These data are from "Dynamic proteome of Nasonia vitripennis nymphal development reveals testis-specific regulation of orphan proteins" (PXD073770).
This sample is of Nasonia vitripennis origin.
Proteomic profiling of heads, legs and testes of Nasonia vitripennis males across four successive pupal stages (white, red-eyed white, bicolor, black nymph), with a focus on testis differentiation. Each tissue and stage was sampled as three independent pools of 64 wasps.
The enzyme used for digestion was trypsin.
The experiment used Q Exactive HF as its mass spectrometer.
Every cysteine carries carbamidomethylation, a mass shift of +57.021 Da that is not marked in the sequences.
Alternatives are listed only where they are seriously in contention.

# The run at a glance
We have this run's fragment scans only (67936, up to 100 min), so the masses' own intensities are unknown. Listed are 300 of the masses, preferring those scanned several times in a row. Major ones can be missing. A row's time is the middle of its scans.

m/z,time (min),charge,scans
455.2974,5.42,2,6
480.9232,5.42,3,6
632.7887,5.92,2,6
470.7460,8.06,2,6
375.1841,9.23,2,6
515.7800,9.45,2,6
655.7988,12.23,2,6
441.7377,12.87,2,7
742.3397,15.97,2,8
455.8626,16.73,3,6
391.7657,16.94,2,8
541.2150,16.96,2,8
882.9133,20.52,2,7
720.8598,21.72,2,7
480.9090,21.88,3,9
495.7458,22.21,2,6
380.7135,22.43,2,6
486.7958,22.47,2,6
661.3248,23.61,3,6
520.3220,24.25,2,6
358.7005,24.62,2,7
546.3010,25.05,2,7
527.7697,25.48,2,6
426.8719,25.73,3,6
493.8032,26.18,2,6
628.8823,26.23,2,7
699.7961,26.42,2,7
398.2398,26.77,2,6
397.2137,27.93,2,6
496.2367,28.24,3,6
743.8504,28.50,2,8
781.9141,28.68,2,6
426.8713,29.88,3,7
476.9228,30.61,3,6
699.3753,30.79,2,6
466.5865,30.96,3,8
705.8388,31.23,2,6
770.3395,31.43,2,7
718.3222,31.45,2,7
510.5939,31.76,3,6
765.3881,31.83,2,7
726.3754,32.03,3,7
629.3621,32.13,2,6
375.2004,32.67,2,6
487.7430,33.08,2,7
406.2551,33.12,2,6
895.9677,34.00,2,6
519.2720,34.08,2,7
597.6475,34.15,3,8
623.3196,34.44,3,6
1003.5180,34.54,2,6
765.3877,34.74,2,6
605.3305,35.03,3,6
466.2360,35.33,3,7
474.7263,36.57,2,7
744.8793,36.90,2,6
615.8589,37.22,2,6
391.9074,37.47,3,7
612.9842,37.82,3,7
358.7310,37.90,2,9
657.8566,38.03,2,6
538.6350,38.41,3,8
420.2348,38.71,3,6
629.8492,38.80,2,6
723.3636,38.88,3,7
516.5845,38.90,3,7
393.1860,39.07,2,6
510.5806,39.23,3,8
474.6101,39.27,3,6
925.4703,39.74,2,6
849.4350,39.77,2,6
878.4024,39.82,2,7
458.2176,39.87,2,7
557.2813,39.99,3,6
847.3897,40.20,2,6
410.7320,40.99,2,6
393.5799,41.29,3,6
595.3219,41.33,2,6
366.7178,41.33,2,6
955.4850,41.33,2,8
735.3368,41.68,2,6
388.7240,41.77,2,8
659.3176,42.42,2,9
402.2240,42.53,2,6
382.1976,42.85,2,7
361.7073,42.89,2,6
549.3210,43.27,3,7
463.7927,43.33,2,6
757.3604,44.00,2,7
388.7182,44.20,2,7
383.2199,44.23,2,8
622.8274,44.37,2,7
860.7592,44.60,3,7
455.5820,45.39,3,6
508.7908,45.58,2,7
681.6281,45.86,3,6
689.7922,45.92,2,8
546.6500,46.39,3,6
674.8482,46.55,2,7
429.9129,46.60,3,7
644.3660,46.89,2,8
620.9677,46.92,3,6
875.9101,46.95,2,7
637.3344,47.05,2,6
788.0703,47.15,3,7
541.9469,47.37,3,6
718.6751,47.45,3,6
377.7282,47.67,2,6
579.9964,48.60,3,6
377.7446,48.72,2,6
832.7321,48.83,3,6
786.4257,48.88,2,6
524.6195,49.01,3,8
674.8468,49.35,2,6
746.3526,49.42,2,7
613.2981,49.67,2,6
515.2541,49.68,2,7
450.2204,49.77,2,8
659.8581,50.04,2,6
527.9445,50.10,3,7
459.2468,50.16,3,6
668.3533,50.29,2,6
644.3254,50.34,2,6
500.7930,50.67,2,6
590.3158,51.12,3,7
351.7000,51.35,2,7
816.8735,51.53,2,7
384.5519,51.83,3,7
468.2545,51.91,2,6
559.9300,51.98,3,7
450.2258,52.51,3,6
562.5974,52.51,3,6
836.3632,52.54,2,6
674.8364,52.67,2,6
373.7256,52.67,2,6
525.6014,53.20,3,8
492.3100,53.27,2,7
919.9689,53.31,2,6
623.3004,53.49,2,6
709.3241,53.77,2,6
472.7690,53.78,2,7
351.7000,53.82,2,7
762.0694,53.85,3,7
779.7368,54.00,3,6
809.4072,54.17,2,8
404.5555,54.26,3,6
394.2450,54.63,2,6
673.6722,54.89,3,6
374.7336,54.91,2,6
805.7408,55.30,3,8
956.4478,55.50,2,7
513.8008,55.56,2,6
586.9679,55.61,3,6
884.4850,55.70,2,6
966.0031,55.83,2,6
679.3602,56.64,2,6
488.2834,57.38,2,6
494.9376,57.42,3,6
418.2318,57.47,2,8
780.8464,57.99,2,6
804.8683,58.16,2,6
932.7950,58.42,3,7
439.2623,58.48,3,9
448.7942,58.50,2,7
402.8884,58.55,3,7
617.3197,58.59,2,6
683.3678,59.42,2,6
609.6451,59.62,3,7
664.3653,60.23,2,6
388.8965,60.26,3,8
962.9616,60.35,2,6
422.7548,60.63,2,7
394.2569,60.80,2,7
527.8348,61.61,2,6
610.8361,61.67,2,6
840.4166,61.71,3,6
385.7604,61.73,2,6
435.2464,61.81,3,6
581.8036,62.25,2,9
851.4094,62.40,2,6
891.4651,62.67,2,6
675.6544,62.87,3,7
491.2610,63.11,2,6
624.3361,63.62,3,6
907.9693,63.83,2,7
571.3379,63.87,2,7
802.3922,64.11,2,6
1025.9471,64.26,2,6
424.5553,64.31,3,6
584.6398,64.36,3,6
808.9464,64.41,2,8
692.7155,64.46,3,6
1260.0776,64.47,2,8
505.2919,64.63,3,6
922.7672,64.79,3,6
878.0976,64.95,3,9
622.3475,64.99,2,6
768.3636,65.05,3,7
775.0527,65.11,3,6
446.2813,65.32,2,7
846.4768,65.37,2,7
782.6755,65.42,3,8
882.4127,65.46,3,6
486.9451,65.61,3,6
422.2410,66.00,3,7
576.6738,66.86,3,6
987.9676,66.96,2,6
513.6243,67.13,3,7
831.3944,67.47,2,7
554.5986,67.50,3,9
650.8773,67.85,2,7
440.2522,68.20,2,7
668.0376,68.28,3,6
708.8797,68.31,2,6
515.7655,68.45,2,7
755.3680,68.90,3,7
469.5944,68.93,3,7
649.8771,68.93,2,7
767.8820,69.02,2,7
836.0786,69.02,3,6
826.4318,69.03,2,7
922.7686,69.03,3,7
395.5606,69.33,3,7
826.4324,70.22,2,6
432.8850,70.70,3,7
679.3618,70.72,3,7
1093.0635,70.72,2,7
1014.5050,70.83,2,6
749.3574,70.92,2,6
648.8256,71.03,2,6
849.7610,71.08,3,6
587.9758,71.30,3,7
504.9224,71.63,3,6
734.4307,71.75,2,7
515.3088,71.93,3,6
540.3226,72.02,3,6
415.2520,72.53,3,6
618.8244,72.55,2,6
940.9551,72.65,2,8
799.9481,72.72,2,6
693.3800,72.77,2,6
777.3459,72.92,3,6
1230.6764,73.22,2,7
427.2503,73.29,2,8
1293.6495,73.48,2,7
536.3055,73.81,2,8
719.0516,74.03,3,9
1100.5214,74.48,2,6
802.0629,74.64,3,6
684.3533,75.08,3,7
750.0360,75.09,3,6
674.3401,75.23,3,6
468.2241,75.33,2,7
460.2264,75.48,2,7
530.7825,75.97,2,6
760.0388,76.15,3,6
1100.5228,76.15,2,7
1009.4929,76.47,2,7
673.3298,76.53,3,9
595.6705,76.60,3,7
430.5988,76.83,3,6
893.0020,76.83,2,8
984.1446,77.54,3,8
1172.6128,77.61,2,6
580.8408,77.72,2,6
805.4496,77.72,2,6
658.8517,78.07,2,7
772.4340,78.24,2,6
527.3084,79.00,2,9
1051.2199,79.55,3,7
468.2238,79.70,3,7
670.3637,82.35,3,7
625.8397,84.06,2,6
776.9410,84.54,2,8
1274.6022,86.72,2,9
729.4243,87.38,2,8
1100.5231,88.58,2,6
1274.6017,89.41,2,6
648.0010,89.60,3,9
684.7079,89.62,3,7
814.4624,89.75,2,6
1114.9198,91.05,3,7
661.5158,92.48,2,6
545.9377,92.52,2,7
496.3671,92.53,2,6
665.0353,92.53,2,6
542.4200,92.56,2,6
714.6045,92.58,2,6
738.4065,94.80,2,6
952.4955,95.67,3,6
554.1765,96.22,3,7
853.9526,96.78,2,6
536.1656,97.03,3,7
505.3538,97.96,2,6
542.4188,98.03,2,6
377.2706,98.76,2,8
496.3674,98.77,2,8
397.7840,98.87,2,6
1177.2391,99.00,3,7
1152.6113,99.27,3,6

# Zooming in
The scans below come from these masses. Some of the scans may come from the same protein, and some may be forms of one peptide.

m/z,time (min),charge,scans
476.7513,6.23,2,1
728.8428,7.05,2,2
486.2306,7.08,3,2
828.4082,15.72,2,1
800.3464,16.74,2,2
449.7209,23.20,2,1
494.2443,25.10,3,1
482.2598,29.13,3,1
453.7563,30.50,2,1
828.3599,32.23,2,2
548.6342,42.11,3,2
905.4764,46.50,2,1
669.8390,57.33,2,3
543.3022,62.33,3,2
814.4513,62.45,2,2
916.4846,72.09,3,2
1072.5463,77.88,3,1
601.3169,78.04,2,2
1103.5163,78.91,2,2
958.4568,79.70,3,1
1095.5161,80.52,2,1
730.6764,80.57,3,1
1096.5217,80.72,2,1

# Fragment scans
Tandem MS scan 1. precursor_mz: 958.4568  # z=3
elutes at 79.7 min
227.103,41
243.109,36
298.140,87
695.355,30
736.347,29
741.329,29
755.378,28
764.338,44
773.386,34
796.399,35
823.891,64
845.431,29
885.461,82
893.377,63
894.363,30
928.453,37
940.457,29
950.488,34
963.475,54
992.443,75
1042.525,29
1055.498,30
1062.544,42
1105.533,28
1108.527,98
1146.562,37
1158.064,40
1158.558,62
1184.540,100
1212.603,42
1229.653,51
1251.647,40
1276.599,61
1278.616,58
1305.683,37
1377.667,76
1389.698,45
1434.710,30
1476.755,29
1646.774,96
Interpretation: ICDPHLTAFEPEALGNLVEGM(+15.99)EFHK picked at isotope +3
Assignment confidence: 90%
Source protein: calcium/calmodulin-dependent protein kinase (A0A7M7H7U1)
Explained peaks: 298.140 internal-PEA, 695.355 y12(2+), 736.347 b6, 741.329 b13(2+), 764.338 y6, 893.377 y7, 928.453 y8-CH4SO, 992.443 y8, 1055.498 b9, 1105.533 y9, 1184.540 b10, 1212.603 y11-CH4SO, 1276.599 y11, 1389.698 y12

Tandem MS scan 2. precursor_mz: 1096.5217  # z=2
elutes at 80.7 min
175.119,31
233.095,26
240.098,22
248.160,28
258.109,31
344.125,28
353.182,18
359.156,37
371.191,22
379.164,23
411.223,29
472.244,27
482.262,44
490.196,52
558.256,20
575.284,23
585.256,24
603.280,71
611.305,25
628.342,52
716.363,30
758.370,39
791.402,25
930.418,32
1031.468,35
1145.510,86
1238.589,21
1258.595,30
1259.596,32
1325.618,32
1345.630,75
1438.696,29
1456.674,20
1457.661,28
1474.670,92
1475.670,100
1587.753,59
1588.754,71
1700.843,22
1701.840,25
Interpretation: MTEQLIESINTGDFEAYTK picked at isotope +2
Assignment confidence: 99%
Source protein: calcium/calmodulin-dependent protein kinase (A0A7M7H7U1)
Explained peaks: 233.095 b2, 240.098 internal-EQ-H2O, 248.160 y2, 258.109 internal-EQ, 344.125 b3-H2O, 353.182 internal-EQL-H2O, 359.156 internal-TEQ, 371.191 internal-EQL, 411.223 y3, 482.262 y4, 490.196 b4, 575.284 a5, 603.280 b5, 611.305 y5, 716.363 b6, 758.370 y6, 930.418 y8, 1031.468 y9, 1145.510 y10, 1258.595 y11, 1259.596 y11 13C, 1345.630 y12, 1474.670 y13, 1475.670 y13 13C, 1587.753 y14, 1588.754 y14 13C, 1700.843 y15, 1701.840 y15 13C

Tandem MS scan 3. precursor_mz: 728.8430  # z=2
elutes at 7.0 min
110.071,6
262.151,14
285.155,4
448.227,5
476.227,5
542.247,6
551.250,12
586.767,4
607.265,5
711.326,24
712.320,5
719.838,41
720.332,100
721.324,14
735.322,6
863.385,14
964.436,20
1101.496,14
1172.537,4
Interpretation: QGVAHTQQSEESR
Assignment confidence: 99%
Source protein: calcium/calmodulin-dependent protein kinase (A0A7M7H7U1)
Explained peaks: 110.071 immonium H, 262.151 y2, 285.155 b3, 476.227 b5-NH3, 542.247 y9-H2O(2+), 551.250 y9(2+), 586.767 y10(2+), 607.265 y5, 719.838 precursor-H2O(2+), 720.332 precursor-NH3(2+), 735.322 y6, 863.385 y7, 964.436 y8, 1101.496 y9, 1172.537 y10

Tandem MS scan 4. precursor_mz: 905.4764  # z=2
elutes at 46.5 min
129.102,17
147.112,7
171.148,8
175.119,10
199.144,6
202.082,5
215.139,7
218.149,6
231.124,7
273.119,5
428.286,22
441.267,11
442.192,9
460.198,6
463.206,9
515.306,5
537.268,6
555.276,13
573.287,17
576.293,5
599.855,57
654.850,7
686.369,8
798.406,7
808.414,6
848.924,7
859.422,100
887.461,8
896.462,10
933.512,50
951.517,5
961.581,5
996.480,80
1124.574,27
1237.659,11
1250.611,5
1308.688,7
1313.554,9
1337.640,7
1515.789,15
Interpretation: ITASEALKHPWICQR
Assignment confidence: 99%
Source protein: calcium/calmodulin-dependent protein kinase (A0A7M7H7U1)
Explained peaks: 175.119 y1, 215.139 b2, 460.198 internal-WIC, 463.206 y3, 555.276 b6-H2O, 573.287 b6, 576.293 y4, 654.850 y10(2+), 686.369 b7, 798.406 y13(2+), 848.924 y14(2+), 859.422 y6, 896.462 precursor-H2O(2+), 933.512 b9-H2O, 951.517 b9, 996.480 y7, 1124.574 y8, 1237.659 y9, 1308.688 y10

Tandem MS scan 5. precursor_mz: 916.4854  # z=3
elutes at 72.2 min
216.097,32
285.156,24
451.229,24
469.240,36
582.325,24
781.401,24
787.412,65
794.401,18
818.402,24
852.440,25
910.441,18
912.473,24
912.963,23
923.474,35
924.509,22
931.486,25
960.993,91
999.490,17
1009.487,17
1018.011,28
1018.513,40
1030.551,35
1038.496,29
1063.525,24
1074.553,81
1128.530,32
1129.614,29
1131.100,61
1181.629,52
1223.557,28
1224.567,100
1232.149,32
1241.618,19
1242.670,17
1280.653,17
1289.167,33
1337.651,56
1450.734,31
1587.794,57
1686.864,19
Interpretation: AVNTTILNPHVHLLGEDAACIAYVR
Assignment confidence: 99%
Source protein: calcium/calmodulin-dependent protein kinase (A0A7M7H7U1)
Explained peaks: 216.097 internal-NT, 285.156 b3, 469.240 b5-H2O, 582.325 b6-H2O, 781.401 y6, 794.401 y14(2+), 852.440 y7, 912.473 y16(2+), 923.474 y8, 924.509 b9, 960.993 y17(2+), 1018.011 y18(2+), 1018.513 y18(2+) 13C, 1038.496 y9, 1074.553 y19(2+), 1131.100 y20(2+), 1181.629 y21(2+), 1224.567 y11, 1232.149 y22(2+), 1289.167 y23(2+), 1337.651 y12, 1450.734 y13, 1587.794 y14, 1686.864 y15
Probable second peptide in the scan: AYHEQLSVAEITNACFEPANQMVK/3 at m/z 917.44, with 787.412 y7, 999.490 b9, 1063.525 y9, 1128.530 b10, 1223.557 y10, 1241.618 b11

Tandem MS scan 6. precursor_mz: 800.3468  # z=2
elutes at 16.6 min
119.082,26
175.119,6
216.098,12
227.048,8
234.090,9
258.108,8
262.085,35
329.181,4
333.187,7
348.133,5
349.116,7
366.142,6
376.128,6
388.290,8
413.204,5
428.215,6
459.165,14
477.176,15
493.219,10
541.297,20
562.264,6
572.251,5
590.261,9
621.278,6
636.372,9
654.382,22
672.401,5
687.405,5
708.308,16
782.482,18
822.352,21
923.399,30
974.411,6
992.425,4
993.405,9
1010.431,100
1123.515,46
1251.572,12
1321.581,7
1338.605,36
Interpretation: TCSQLSTNSQCSAR
Assignment confidence: 99%
Source protein: calcium/calmodulin-dependent protein kinase (A0A7M7H7U1)
Explained peaks: 175.119 y1, 216.098 internal-SQ, 234.090 a2, 262.085 b2, 329.181 internal-SQL, 333.187 y3, 349.116 b3, 376.128 internal-CSQ, 459.165 b4-H2O, 477.176 b4, 493.219 y4, 562.264 y10(2+), 572.251 b5-H2O, 590.261 b5, 621.278 y5, 708.308 y6, 822.352 y7, 923.399 y8, 992.425 y9-H2O, 993.405 y9-NH3, 1010.431 y9, 1123.515 y10, 1251.572 y11, 1321.581 y12-NH3, 1338.605 y12

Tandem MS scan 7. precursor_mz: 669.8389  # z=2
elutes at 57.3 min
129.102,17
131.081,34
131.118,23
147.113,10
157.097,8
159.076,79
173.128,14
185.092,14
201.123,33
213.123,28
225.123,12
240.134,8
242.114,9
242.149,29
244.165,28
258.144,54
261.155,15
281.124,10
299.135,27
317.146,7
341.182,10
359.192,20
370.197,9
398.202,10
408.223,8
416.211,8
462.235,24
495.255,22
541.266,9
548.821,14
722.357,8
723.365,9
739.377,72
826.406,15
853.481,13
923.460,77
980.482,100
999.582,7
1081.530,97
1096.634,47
Interpretation: SAVTGPSPFSFNK
Assignment confidence: 99%
Source protein: calcium/calmodulin-dependent protein kinase (A0A7M7H7U1)
Explained peaks: 129.102 y1-H2O, 131.081 a2, 147.113 y1, 157.097 internal-PS-CO, 159.076 b2, 173.128 internal-VT-CO, 185.092 internal-PS, 201.123 internal-VT, 240.134 b3-H2O, 242.114 internal-GPS, 258.144 b3, 261.155 y2, 341.182 b4-H2O, 359.192 b4, 398.202 b5-H2O, 408.223 y3, 416.211 b5, 462.235 y8(2+), 495.255 y4, 541.266 y10(2+), 739.377 y6, 826.406 y7, 923.460 y8, 980.482 y9, 1081.530 y10

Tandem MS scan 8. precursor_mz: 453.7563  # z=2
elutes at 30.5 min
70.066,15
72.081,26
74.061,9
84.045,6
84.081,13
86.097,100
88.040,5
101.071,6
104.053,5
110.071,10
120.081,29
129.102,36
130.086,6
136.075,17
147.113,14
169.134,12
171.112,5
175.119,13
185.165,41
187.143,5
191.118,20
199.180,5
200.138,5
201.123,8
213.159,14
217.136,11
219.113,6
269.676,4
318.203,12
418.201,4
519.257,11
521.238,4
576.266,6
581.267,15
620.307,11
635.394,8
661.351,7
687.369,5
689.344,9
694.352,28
Interpretation: VIIYNER
Assignment confidence: 95%
Source protein: RRM domain-containing protein (A0A7M7M249)
Explained peaks: 72.081 immonium V, 84.045 immonium E-H2O, 86.097 immonium L/I, 136.075 immonium Y, 175.119 y1, 185.165 a2, 213.159 b2, 418.201 y3, 581.267 y4, 694.352 y5

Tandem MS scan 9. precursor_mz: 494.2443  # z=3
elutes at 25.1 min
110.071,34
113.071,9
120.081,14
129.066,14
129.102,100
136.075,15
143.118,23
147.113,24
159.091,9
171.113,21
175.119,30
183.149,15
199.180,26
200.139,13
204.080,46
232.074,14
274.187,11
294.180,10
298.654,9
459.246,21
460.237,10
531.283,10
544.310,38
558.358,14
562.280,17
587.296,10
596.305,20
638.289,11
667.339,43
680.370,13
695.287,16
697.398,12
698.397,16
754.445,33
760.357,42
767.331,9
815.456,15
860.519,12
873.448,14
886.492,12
Interpretation: DNKWQNVHFHR
Assignment confidence: 90%
Source protein: calcium/calmodulin-dependent protein kinase (A0A7M7H7U1)
Explained peaks: 110.071 immonium H, 120.081 immonium F, 159.091 immonium W, 175.119 y1, 298.654 y4(2+), 459.246 y3, 562.280 y8(2+), 596.305 y4

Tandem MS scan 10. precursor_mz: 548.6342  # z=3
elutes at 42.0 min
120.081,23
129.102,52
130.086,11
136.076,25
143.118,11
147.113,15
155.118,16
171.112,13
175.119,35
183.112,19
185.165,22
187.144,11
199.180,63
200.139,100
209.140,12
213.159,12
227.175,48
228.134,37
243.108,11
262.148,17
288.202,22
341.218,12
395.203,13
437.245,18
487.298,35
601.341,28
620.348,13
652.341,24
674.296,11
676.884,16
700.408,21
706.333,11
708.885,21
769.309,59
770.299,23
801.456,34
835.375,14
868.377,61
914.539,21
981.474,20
Interpretation: NLINQM(+15.99)LTVNPSKR
Assignment confidence: 99%
Source protein: calcium/calmodulin-dependent protein kinase (A0A7M7H7U1)
Explained peaks: 175.119 y1, 200.139 a2, 228.134 b2, 341.218 b3, 437.245 b4-H2O, 487.298 y4, 601.341 y5, 652.341 y11(2+), 676.884 y12-CH4SO(2+), 700.408 y6, 708.885 y12(2+), 801.456 y7, 914.539 y8

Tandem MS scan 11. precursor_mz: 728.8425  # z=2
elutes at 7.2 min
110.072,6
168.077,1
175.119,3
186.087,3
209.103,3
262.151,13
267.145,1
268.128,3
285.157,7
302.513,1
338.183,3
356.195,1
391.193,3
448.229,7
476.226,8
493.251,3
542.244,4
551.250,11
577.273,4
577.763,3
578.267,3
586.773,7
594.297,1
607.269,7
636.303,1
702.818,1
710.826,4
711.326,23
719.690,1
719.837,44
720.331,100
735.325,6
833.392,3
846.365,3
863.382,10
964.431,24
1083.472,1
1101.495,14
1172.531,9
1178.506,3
Same precursor as scan 3 and at about the same time. The peaks in common include that scan's y5, y6, y7, y8, y9, y9(2+), y10 and y10(2+).
Interpretation: QGVAHTQQSEESR
Assignment confidence: 99%
Source protein: calcium/calmodulin-dependent protein kinase (A0A7M7H7U1)
Explained peaks: 110.072 immonium H, 168.077 b2-H2O, 175.119 y1, 186.087 b2, 209.103 internal-AH, 262.151 y2, 267.145 b3-H2O, 268.128 b3-NH3, 285.157 b3, 338.183 b4-H2O, 356.195 b4, 391.193 y3, 476.226 b5-NH3, 493.251 b5, 542.244 y9-H2O(2+), 551.250 y9(2+), 577.273 b6-NH3, 577.763 y10-H2O(2+), 578.267 y10-H2O(2+) 13C, 586.773 y10(2+), 594.297 b6, 607.269 y5, 636.303 y11(2+), 719.837 precursor-H2O(2+), 720.331 precursor-NH3(2+), 735.325 y6, 833.392 b8-NH3, 846.365 y7-NH3, 863.382 y7, 964.431 y8, 1083.472 y9-H2O, 1101.495 y9, 1172.531 y10, 1178.506 b11-NH3

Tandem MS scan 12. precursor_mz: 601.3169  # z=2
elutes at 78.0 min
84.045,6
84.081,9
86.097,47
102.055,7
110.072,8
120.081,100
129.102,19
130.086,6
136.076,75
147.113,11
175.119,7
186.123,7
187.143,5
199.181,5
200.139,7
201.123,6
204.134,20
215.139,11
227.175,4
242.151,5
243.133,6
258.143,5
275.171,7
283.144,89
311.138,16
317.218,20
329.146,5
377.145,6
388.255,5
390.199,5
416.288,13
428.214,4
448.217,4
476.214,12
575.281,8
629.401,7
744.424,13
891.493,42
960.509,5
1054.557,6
Interpretation: FYFDNVVLGK
Assignment confidence: 99%
Source protein: calcium/calmodulin-dependent protein kinase (A0A7M7H7U1)
Explained peaks: 84.081 immonium K-NH3, 86.097 immonium L/I, 120.081 immonium F, 129.102 y1-H2O, 130.086 y1-NH3, 136.076 immonium Y, 147.113 y1, 186.123 y2-H2O, 204.134 y2, 283.144 a2, 311.138 b2, 317.218 y3, 329.146 internal-DNV, 377.145 internal-FDN, 416.288 y4, 428.214 internal-DNVV, 476.214 internal-FDNV, 629.401 y6, 744.424 y7, 891.493 y8, 1054.557 y9

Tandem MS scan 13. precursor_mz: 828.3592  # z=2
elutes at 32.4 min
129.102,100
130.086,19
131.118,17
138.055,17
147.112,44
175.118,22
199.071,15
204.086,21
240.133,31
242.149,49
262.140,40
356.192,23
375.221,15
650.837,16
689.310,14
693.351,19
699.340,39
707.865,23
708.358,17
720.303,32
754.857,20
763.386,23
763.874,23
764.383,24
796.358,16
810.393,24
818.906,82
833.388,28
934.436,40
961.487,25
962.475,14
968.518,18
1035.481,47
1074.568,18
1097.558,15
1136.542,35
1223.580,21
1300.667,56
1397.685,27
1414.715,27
Interpretation: ESTDSTTTLEDDDVK
Assignment confidence: 98%
Source protein: calcium/calmodulin-dependent protein kinase (A0A7M7H7U1)
Explained peaks: 129.102 y1-H2O, 130.086 y1-NH3, 147.112 y1, 199.071 b2-H2O, 720.303 y6, 833.388 y7, 934.436 y8, 1035.481 y9, 1136.542 y10

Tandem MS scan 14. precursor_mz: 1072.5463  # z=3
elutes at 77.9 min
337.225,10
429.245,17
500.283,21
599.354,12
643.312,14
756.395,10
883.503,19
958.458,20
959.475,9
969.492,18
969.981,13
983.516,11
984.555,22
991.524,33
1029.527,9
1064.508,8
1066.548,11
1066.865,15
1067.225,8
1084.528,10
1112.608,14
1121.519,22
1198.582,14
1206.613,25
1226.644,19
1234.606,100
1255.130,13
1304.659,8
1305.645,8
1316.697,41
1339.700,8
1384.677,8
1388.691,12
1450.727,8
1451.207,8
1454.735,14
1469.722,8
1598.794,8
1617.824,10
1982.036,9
Interpretation: IRSEGNVSDYLPGPIYDLNQTGQVVAGPGAK
Assignment confidence: 90%
Source protein: RRM domain-containing protein (A0A7M7M249)
Explained peaks: 429.245 y5, 500.283 y6, 599.354 y7, 643.312 internal-PGPIYD, 756.395 b7, 883.503 y10, 958.458 b9, 984.555 y11, 991.524 y20(2+), 1066.548 precursor-H2O(3+), 1066.865 precursor-NH3(3+), 1112.608 y12, 1121.519 b10, 1206.613 a11, 1226.644 y13, 1234.606 b11, 1388.691 b13, 1454.735 y15, 1598.794 b15, 1617.824 y16, 1982.036 y20

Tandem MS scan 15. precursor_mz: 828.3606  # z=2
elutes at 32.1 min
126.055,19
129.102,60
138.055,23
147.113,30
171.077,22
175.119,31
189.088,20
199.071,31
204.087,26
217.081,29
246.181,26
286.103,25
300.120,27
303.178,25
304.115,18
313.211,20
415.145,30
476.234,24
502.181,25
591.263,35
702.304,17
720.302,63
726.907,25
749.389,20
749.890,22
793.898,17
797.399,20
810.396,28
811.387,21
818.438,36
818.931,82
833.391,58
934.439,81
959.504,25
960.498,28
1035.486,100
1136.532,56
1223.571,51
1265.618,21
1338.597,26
The same precursor as scan 13 and at about the same time. Recurring here: that scan's y1, y6, y7, y8, y9 and y10.
Interpretation: ESTDSTTTLEDDDVK
Assignment confidence: 99%
Source protein: calcium/calmodulin-dependent protein kinase (A0A7M7H7U1)
Explained peaks: 129.102 y1-H2O, 147.113 y1, 189.088 a2, 199.071 b2-H2O, 217.081 b2, 246.181 y2, 286.103 internal-STD-H2O, 300.120 b3-H2O, 304.115 internal-STD, 415.145 b4-H2O, 476.234 y4, 502.181 b5-H2O, 591.263 y5, 702.304 y6-H2O, 720.302 y6, 833.391 y7, 934.439 y8, 1035.486 y9, 1136.532 y10, 1223.571 y11, 1338.597 y12

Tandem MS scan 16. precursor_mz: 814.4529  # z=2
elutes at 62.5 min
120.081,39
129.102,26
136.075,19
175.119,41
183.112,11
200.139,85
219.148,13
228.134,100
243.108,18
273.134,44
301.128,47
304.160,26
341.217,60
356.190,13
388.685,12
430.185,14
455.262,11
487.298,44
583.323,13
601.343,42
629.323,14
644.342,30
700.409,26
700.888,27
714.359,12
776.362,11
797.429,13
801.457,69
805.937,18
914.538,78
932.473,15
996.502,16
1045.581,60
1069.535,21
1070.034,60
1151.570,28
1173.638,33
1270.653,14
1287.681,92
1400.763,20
Against scan 10, this peptide measures about 15.99 Da lighter. Recurring here: that scan's b2, b3, y1, y4, y5, y6, y7 and y8. Moved by the same mass, divided by the ion's charge: that scan's y11(2+) to 644.342, y12(2+) to 700.888.
Interpretation: NLINQMLTVNPSKR
Assignment confidence: 99%
Source protein: calcium/calmodulin-dependent protein kinase (A0A7M7H7U1)
Explained peaks: 175.119 y1, 200.139 a2, 228.134 b2, 243.108 internal-NQ, 341.217 b3, 356.190 internal-INQ, 455.262 b4, 487.298 y4, 583.323 b5, 601.343 y5, 644.342 y11(2+), 700.409 y6, 700.888 y12(2+), 714.359 b6, 801.457 y7, 805.937 precursor-NH3(2+), 914.538 y8, 1045.581 y9, 1173.638 y10, 1270.653 y11-NH3, 1287.681 y11, 1400.763 y12

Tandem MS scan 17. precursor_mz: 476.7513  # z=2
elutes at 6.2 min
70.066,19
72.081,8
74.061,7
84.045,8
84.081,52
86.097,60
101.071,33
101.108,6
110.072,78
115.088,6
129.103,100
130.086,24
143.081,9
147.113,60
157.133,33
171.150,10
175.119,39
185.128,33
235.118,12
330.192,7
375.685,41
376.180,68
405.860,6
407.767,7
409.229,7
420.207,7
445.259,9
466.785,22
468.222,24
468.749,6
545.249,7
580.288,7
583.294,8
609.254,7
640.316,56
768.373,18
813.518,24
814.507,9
Interpretation: LAQGSSPHR
Assignment confidence: 99%
Source protein: RRM domain-containing protein (A0A7M7M249)
Explained peaks: 70.066 immonium P, 84.045 immonium Q-NH3, 86.097 immonium L/I, 101.071 immonium Q, 110.072 immonium H, 157.133 a2, 175.119 y1, 185.128 b2, 235.118 internal-PH, 375.685 y7-H2O(2+), 376.180 y7-NH3(2+), 409.229 y3, 420.207 y8(2+), 583.294 y5, 640.316 y6, 768.373 y7

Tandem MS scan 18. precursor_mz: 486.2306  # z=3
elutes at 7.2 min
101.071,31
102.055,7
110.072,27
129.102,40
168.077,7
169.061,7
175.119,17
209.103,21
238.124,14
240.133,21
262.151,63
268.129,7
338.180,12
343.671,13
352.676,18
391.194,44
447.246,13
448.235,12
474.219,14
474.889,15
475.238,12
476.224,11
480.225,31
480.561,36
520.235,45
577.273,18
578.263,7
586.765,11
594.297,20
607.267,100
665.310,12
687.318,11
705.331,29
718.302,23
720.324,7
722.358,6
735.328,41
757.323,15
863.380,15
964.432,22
Same neutral mass as scan 11, at another charge and at about the same time. Shared peaks include scan 11's y1, y2, y3, y5, y6, y7, y8 and y10(2+).
Interpretation: QGVAHTQQSEESR
Assignment confidence: 99%
Source protein: calcium/calmodulin-dependent protein kinase (A0A7M7H7U1)
Explained peaks: 101.071 a1, 102.055 immonium E, 110.072 immonium H, 168.077 b2-H2O, 169.061 b2-NH3, 175.119 y1, 209.103 internal-AH, 238.124 b5-H2O(2+), 262.151 y2, 268.129 b3-NH3, 338.180 b4-H2O, 352.676 b7-H2O(2+), 391.194 y3, 475.238 b5-H2O, 476.224 b5-NH3, 480.225 precursor-H2O(3+), 480.561 precursor-H2O(3+) 13C, 520.235 y4, 577.273 b6-NH3, 586.765 y10(2+), 594.297 b6, 607.267 y5, 705.331 b7-NH3, 718.302 y6-NH3, 722.358 b7, 735.328 y6, 863.380 y7, 964.432 y8

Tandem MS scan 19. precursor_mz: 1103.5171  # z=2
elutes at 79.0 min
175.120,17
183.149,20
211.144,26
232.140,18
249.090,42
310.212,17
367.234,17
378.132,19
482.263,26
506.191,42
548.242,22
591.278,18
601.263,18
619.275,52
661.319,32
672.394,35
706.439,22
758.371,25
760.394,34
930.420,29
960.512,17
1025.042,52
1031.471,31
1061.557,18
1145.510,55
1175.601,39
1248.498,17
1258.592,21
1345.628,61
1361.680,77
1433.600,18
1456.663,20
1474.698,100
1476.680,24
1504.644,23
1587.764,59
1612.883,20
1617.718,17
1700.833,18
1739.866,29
Interpretation: M(+15.99)TEQLIESINTGDFEAYTK
Assignment confidence: 99%
Source protein: calcium/calmodulin-dependent protein kinase (A0A7M7H7U1)
Explained peaks: 249.090 b2, 378.132 b3, 482.263 y4, 506.191 b4, 601.263 b5-H2O, 619.275 b5, 758.371 y6, 930.420 y8, 1031.471 y9, 1145.510 y10, 1258.592 y11, 1345.628 y12, 1456.663 y13-H2O, 1587.764 y14, 1700.833 y15
Probable second peptide in the scan: EFGGTVLANACGPCIGQWDR/2 at m/z 1104.49, with 175.120 y1, 591.278 b6, 1433.600 y12, 1504.644 y13, 1617.718 y14

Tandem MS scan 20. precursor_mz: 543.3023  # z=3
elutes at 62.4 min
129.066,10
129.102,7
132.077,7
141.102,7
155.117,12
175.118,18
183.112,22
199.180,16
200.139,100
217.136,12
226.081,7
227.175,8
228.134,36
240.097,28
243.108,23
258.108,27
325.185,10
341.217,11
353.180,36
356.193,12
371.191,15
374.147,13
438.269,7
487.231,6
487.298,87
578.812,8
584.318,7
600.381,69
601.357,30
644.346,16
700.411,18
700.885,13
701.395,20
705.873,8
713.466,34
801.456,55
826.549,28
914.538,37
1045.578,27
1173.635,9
The same neutral mass as scan 16, in a different charge state and at about the same time. Shared peaks include scan 16's y4, y6, y7, y8, y9, y10, y11(2+) and y12(2+).
Interpretation: NLINQMLTVNPSKR
Assignment confidence: 99%
Source protein: calcium/calmodulin-dependent protein kinase (A0A7M7H7U1)
Explained peaks: 175.118 y1, 199.180 internal-LI-CO, 200.139 a2, 227.175 internal-LI, 228.134 b2, 243.108 internal-NQ, 341.217 b3, 356.193 internal-INQ, 374.147 internal-NQM, 487.231 internal-INQM, 487.298 y4, 578.812 y10-NH3(2+), 584.318 y5-NH3, 644.346 y11(2+), 700.411 y6, 700.885 y12(2+), 801.456 y7, 914.538 y8, 1045.578 y9, 1173.635 y10

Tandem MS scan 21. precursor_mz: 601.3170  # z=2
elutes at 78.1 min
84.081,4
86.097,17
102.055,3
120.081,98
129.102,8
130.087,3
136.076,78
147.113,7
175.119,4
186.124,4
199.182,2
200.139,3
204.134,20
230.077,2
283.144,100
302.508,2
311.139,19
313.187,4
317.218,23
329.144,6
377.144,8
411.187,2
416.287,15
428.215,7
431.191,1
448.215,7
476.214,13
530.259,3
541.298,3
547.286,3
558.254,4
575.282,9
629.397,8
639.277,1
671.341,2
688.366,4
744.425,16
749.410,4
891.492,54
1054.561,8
Same precursor as scan 12 and at about the same time. Shared peaks include that scan's y1, y2, y3, y4, y6, y7, y8 and y9.
Interpretation: FYFDNVVLGK
Assignment confidence: 99%
Source protein: calcium/calmodulin-dependent protein kinase (A0A7M7H7U1)
Explained peaks: 84.081 immonium K-NH3, 86.097 immonium L/I, 120.081 immonium F, 129.102 y1-H2O, 130.087 y1-NH3, 136.076 immonium Y, 147.113 y1, 186.124 y2-H2O, 204.134 y2, 230.077 internal-DN, 283.144 a2, 311.139 b2, 313.187 internal-NVV, 317.218 y3, 329.144 internal-DNV, 377.144 internal-FDN, 416.287 y4, 428.215 internal-DNVV, 476.214 internal-FDNV, 629.397 y6, 744.425 y7, 891.492 y8, 1054.561 y9

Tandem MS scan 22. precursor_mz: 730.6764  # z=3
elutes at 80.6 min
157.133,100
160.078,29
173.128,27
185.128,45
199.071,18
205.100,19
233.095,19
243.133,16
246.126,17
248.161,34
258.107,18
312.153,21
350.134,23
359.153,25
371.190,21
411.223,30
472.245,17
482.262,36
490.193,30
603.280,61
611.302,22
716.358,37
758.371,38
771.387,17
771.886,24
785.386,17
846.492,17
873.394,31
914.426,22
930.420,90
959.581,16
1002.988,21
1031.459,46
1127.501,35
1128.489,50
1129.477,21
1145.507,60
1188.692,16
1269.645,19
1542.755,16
Against scan 19, this peptide measures about 16.01 Da lighter. Recurring here: that scan's y4, y6, y8, y9 and y10.
Interpretation: MTEQLIESINTGDFEAYTK
Assignment confidence: 90%
Source protein: calcium/calmodulin-dependent protein kinase (A0A7M7H7U1)
Explained peaks: 205.100 a2, 233.095 b2, 243.133 internal-IE, 248.161 y2, 258.107 internal-EQ, 359.153 internal-TEQ, 371.190 internal-EQL, 411.223 y3, 482.262 y4, 490.193 b4, 603.280 b5, 611.302 y5, 716.358 b6, 758.371 y6, 873.394 y7, 914.426 b8-H2O, 930.420 y8, 1031.459 y9, 1127.501 y10-H2O, 1128.489 y10-NH3, 1145.507 y10

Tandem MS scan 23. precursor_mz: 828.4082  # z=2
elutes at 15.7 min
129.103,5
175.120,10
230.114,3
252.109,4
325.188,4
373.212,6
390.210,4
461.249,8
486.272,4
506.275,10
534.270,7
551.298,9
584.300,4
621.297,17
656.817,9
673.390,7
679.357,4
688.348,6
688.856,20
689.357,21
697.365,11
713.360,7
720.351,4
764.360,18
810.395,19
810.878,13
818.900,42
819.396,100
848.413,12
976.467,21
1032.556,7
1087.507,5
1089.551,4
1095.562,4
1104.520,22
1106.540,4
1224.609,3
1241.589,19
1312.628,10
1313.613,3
Interpretation: QTLAHQQQQMASQR picked at isotope +1
Assignment confidence: 99%
Source protein: RRM domain-containing protein (A0A7M7M249)
Explained peaks: 175.120 y1, 230.114 b2, 325.188 b3-H2O, 390.210 y3, 461.249 y4, 534.270 b5-NH3, 551.298 b5, 621.297 y10(2+), 656.817 y11(2+), 679.357 b6, 713.360 y12(2+), 720.351 y6, 819.396 precursor-NH3(2+), 848.413 y7, 976.467 y8, 1087.507 y9-NH3, 1104.520 y9, 1241.589 y10, 1312.628 y11

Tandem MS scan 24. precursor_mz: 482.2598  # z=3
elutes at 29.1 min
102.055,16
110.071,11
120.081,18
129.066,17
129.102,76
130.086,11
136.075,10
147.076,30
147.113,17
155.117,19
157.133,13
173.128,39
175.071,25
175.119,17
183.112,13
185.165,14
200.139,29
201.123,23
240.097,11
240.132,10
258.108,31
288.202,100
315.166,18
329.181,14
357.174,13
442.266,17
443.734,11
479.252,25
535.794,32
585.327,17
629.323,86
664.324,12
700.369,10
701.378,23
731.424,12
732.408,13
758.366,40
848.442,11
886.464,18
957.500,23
Interpretation: SSTVIAKEPEDIR
Assignment confidence: 99%
Source protein: calcium/calmodulin-dependent protein kinase (A0A7M7H7U1)
Explained peaks: 102.055 immonium E, 147.076 a2, 173.128 internal-TV-CO, 175.071 b2, 175.119 y1, 183.112 internal-TV-H2O, 200.139 internal-AK, 201.123 internal-TV, 258.108 b3-H2O, 288.202 y2, 315.166 y5(2+), 329.181 internal-AKE, 357.174 b4-H2O, 442.266 internal-IAKE, 443.734 y7(2+), 479.252 y8(2+), 535.794 y9(2+), 585.327 y10(2+), 629.323 y5, 758.366 y6, 886.464 y7, 957.500 y8

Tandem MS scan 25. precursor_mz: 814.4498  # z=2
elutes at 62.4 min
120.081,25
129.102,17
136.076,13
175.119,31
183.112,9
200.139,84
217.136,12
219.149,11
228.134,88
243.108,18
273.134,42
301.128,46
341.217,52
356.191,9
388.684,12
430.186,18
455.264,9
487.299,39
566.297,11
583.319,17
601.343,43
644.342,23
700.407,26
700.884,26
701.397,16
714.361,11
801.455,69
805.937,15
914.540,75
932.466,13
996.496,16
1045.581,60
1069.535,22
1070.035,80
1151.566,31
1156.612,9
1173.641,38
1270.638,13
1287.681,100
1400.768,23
Same neutral mass as scan 20, at another charge and at about the same time. Shared peaks include scan 20's y4, y6, y7, y8, y9, y10, y11(2+) and y12(2+).
Interpretation: NLINQMLTVNPSKR
Assignment confidence: 99%
Source protein: calcium/calmodulin-dependent protein kinase (A0A7M7H7U1)
Explained peaks: 175.119 y1, 200.139 a2, 228.134 b2, 243.108 internal-NQ, 341.217 b3, 356.191 internal-INQ, 455.264 b4, 487.299 y4, 566.297 b5-NH3, 583.319 b5, 601.343 y5, 644.342 y11(2+), 700.407 y6, 700.884 y12(2+), 714.361 b6, 801.455 y7, 805.937 precursor-NH3(2+), 914.540 y8, 1045.581 y9, 1156.612 y10-NH3, 1173.641 y10, 1287.681 y11, 1400.768 y12

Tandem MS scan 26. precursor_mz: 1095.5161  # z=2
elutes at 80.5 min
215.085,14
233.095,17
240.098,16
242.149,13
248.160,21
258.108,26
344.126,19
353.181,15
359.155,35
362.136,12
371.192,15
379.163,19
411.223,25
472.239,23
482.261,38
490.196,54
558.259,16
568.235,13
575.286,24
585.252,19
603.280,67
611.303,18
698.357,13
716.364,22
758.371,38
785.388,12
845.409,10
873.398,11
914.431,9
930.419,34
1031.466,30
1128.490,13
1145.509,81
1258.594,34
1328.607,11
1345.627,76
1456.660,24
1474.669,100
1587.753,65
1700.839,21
The same neutral mass as scan 22, in a different charge state and at about the same time. The peaks in common include scan 22's y3, y4, y5, y6, y7, y8, y9 and y10.
Interpretation: MTEQLIESINTGDFEAYTK
Assignment confidence: 99%
Source protein: calcium/calmodulin-dependent protein kinase (A0A7M7H7U1)
Explained peaks: 215.085 b2-H2O, 233.095 b2, 240.098 internal-EQ-H2O, 242.149 internal-QL, 248.160 y2, 258.108 internal-EQ, 344.126 b3-H2O, 353.181 internal-EQL-H2O, 359.155 internal-TEQ, 362.136 b3, 371.192 internal-EQL, 411.223 y3, 472.239 internal-TEQL, 482.261 y4, 490.196 b4, 575.286 a5, 603.280 b5, 611.303 y5, 698.357 b6-H2O, 716.364 b6, 758.371 y6, 845.409 b7, 873.398 y7, 914.431 b8-H2O, 930.419 y8, 1031.466 y9, 1128.490 y10-NH3, 1145.509 y10, 1258.594 y11, 1328.607 y12-NH3, 1345.627 y12, 1456.660 y13-H2O, 1474.669 y13, 1587.753 y14, 1700.839 y15

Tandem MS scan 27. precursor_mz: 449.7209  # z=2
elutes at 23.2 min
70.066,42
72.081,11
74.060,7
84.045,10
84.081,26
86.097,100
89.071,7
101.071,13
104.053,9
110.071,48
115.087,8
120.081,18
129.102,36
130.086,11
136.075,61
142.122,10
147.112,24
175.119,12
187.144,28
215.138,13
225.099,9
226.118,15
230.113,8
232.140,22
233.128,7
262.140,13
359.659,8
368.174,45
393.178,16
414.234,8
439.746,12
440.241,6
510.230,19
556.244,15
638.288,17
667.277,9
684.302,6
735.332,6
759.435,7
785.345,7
Interpretation: LTQYMDK
Assignment confidence: 99%
Source protein: calcium/calmodulin-dependent protein kinase (A0A7M7H7U1)
Explained peaks: 74.060 immonium T, 84.045 immonium Q-NH3, 84.081 immonium K-NH3, 86.097 immonium L/I, 101.071 immonium Q, 104.053 immonium M, 129.102 y1-H2O, 130.086 y1-NH3, 136.075 immonium Y, 147.112 y1, 187.144 a2, 215.138 b2, 230.113 internal-TQ, 262.140 y2, 393.178 y3, 556.244 y4, 667.277 y5-NH3, 684.302 y5, 785.345 y6

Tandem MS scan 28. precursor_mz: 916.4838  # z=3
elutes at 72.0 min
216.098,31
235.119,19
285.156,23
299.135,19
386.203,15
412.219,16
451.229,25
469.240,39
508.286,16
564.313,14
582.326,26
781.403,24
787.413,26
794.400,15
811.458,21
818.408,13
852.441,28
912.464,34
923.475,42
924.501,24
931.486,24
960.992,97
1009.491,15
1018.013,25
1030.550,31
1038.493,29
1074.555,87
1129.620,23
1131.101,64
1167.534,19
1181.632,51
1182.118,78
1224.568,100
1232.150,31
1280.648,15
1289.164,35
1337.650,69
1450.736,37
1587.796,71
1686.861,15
Same precursor as scan 5 and at about the same time. Shared peaks include scan 5's y15, y16(2+), y17(2+), y18(2+), y19(2+), y20(2+), y22(2+) and y23(2+).
Interpretation: AVNTTILNPHVHLLGEDAACIAYVR
Assignment confidence: 99%
Source protein: calcium/calmodulin-dependent protein kinase (A0A7M7H7U1)
Explained peaks: 216.098 internal-NT, 235.119 internal-PH, 285.156 b3, 386.203 b4, 469.240 b5-H2O, 508.286 y4, 582.326 b6-H2O, 781.403 y6, 794.400 y14(2+), 852.441 y7, 912.464 y16(2+), 923.475 y8, 960.992 y17(2+), 1009.491 y18-NH3(2+), 1018.013 y18(2+), 1074.555 y19(2+), 1131.101 y20(2+), 1224.568 y11, 1232.150 y22(2+), 1280.648 y23-NH3(2+), 1289.164 y23(2+), 1337.650 y12, 1450.736 y13, 1587.796 y14, 1686.861 y15

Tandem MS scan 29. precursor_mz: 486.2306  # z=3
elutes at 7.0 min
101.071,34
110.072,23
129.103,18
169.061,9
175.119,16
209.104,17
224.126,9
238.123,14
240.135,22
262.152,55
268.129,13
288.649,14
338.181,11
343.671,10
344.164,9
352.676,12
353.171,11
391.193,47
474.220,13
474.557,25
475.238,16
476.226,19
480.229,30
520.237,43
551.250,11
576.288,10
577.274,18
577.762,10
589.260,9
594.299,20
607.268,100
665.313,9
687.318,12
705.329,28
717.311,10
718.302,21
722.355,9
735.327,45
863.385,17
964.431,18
The same precursor as scan 18 and at about the same time. Shared peaks include scan 18's y1, y2, y3, y4, y5, y6, y7 and y8.
Interpretation: QGVAHTQQSEESR
Assignment confidence: 99%
Source protein: calcium/calmodulin-dependent protein kinase (A0A7M7H7U1)
Explained peaks: 101.071 a1, 110.072 immonium H, 169.061 b2-NH3, 175.119 y1, 209.104 internal-AH, 238.123 b5-H2O(2+), 262.152 y2, 268.129 b3-NH3, 288.649 b6-H2O(2+), 338.181 b4-H2O, 352.676 b7-H2O(2+), 353.171 b7-NH3(2+), 391.193 y3, 475.238 b5-H2O, 476.226 b5-NH3, 480.229 precursor-H2O(3+), 520.237 y4, 551.250 y9(2+), 576.288 b6-H2O, 577.274 b6-NH3, 577.762 y10-H2O(2+), 589.260 y5-H2O, 594.299 b6, 607.268 y5, 705.329 b7-NH3, 717.311 y6-H2O, 718.302 y6-NH3, 722.355 b7, 735.327 y6, 863.385 y7, 964.431 y8

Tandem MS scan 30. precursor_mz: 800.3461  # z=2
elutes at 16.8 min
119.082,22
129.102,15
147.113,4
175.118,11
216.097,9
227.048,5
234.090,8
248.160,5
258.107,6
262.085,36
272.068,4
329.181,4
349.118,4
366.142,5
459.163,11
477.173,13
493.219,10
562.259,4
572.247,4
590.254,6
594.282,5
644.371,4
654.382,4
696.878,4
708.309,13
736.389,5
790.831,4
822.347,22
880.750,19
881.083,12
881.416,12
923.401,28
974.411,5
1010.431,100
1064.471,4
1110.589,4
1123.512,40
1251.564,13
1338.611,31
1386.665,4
The same precursor as scan 6 and at about the same time. Shared peaks include that scan's y6, y7, y8, y9, y10, y10(2+), y11 and y12.
Interpretation: TCSQLSTNSQCSAR
Assignment confidence: 99%
Source protein: calcium/calmodulin-dependent protein kinase (A0A7M7H7U1)
Explained peaks: 175.118 y1, 216.097 internal-SQ, 234.090 a2, 262.085 b2, 329.181 internal-SQL, 349.118 b3, 459.163 b4-H2O, 477.173 b4, 493.219 y4, 562.259 y10(2+), 572.247 b5-H2O, 590.254 b5, 708.309 y6, 822.347 y7, 923.401 y8, 1010.431 y9, 1123.512 y10, 1251.564 y11, 1338.611 y12

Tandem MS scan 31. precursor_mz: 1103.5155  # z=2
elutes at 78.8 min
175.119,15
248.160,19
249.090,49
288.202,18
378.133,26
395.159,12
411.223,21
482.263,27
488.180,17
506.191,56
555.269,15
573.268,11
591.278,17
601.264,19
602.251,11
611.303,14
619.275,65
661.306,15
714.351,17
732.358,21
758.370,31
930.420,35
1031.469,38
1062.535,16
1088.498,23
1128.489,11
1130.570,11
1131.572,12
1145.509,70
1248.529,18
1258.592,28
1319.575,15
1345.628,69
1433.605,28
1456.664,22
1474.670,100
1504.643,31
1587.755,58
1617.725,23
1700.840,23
The same precursor as scan 19 and at about the same time. The peaks in common include scan 19's y6, y8, y9, y10, y11, y12, y14 and y15.
Interpretation: M(+15.99)TEQLIESINTGDFEAYTK
Assignment confidence: 99%
Source protein: calcium/calmodulin-dependent protein kinase (A0A7M7H7U1)
Explained peaks: 248.160 y2, 249.090 b2, 378.133 b3, 411.223 y3, 482.263 y4, 488.180 b4-H2O, 506.191 b4, 601.264 b5-H2O, 602.251 b5-NH3, 611.303 y5, 619.275 b5, 714.351 b6-H2O, 732.358 b6, 758.370 y6, 930.420 y8, 1031.469 y9, 1128.489 y10-NH3, 1145.509 y10, 1258.592 y11, 1345.628 y12, 1456.664 y13-H2O, 1474.670 y13, 1587.755 y14, 1700.840 y15
Probable second peptide in the scan: EFGGTVLANACGPCIGQWDR/2 at m/z 1104.49, with 175.119 y1, 591.278 b6, 661.306 y5, 1088.498 y9, 1248.529 y10, 1433.605 y12, 1504.643 y13, 1617.725 y14

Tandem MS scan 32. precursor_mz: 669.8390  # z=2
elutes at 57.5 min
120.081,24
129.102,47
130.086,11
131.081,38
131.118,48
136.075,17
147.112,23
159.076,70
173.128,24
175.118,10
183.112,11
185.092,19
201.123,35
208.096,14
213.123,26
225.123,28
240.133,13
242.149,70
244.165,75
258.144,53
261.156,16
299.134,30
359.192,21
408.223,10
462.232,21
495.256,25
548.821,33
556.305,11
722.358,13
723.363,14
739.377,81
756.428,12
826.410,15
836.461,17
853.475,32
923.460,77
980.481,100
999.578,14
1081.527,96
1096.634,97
Same precursor as scan 7 and at about the same time. Recurring here: scan 7's y3, y4, y6, y7, y8, y8(2+), y9 and y10.
Interpretation: SAVTGPSPFSFNK
Assignment confidence: 99%
Source protein: calcium/calmodulin-dependent protein kinase (A0A7M7H7U1)
Explained peaks: 120.081 immonium F, 129.102 y1-H2O, 130.086 y1-NH3, 131.081 a2, 147.112 y1, 159.076 b2, 173.128 internal-VT-CO, 183.112 internal-VT-H2O, 185.092 internal-PS, 201.123 internal-VT, 240.133 b3-H2O, 258.144 b3, 261.156 y2, 359.192 b4, 408.223 y3, 462.232 y8(2+), 495.256 y4, 739.377 y6, 826.410 y7, 923.460 y8, 980.481 y9, 1081.527 y10

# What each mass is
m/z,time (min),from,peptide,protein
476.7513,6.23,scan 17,LAQGSSPHR,RRM domain-containing protein (A0A7M7M249)
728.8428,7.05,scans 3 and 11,QGVAHTQQSEESR,calcium/calmodulin-dependent protein kinase (A0A7M7H7U1)
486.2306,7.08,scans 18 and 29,QGVAHTQQSEESR,calcium/calmodulin-dependent protein kinase (A0A7M7H7U1)
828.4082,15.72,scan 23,QTLAHQQQQMASQR picked at isotope +1,RRM domain-containing protein (A0A7M7M249)
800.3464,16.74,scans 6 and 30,TCSQLSTNSQCSAR,calcium/calmodulin-dependent protein kinase (A0A7M7H7U1)
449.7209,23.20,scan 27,LTQYMDK,calcium/calmodulin-dependent protein kinase (A0A7M7H7U1)
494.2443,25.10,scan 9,DNKWQNVHFHR,calcium/calmodulin-dependent protein kinase (A0A7M7H7U1)
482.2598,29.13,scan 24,SSTVIAKEPEDIR,calcium/calmodulin-dependent protein kinase (A0A7M7H7U1)
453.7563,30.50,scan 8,VIIYNER,RRM domain-containing protein (A0A7M7M249)
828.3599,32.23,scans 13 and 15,ESTDSTTTLEDDDVK,calcium/calmodulin-dependent protein kinase (A0A7M7H7U1)
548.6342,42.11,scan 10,NLINQM(+15.99)LTVNPSKR,calcium/calmodulin-dependent protein kinase (A0A7M7H7U1)
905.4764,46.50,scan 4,ITASEALKHPWICQR,calcium/calmodulin-dependent protein kinase (A0A7M7H7U1)
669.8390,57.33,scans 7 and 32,SAVTGPSPFSFNK,calcium/calmodulin-dependent protein kinase (A0A7M7H7U1)
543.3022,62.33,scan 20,NLINQMLTVNPSKR,calcium/calmodulin-dependent protein kinase (A0A7M7H7U1)
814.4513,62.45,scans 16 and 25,NLINQMLTVNPSKR,calcium/calmodulin-dependent protein kinase (A0A7M7H7U1)
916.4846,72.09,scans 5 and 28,AVNTTILNPHVHLLGEDAACIAYVR,calcium/calmodulin-dependent protein kinase (A0A7M7H7U1)
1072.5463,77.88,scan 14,IRSEGNVSDYLPGPIYDLNQTGQVVAGPGAK,RRM domain-containing protein (A0A7M7M249)
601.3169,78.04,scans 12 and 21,FYFDNVVLGK,calcium/calmodulin-dependent protein kinase (A0A7M7H7U1)
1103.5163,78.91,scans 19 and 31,M(+15.99)TEQLIESINTGDFEAYTK,calcium/calmodulin-dependent protein kinase (A0A7M7H7U1)
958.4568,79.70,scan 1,ICDPHLTAFEPEALGNLVEGM(+15.99)EFHK picked at isotope +3,calcium/calmodulin-dependent protein kinase (A0A7M7H7U1)
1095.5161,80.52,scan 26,MTEQLIESINTGDFEAYTK,calcium/calmodulin-dependent protein kinase (A0A7M7H7U1)
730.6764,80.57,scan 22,MTEQLIESINTGDFEAYTK,calcium/calmodulin-dependent protein kinase (A0A7M7H7U1)
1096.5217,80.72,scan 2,MTEQLIESINTGDFEAYTK picked at isotope +2,calcium/calmodulin-dependent protein kinase (A0A7M7H7U1)

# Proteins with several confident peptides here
- Scans 1, 2, 3, 4, 5, 6, 7, 9, 10, 11, 12, 13, 15, 16, 18, 19, 20, 21, 22, 24, 25, 26, 27, 28, 29, 30, 31 and 32: 13 peptides of calcium/calmodulin-dependent protein kinase (A0A7M7H7U1). These scans cover residues 247-275, 337-351, 361-373, 380-393, 400-453, 457-501 and 507-530 of its 530 residues.
- Scans 8, 14, 17 and 23: 4 peptides of RRM domain-containing protein (A0A7M7M249). These scans cover residues 24-54, 96-109, 251-259 and 541-547 of its 605 residues.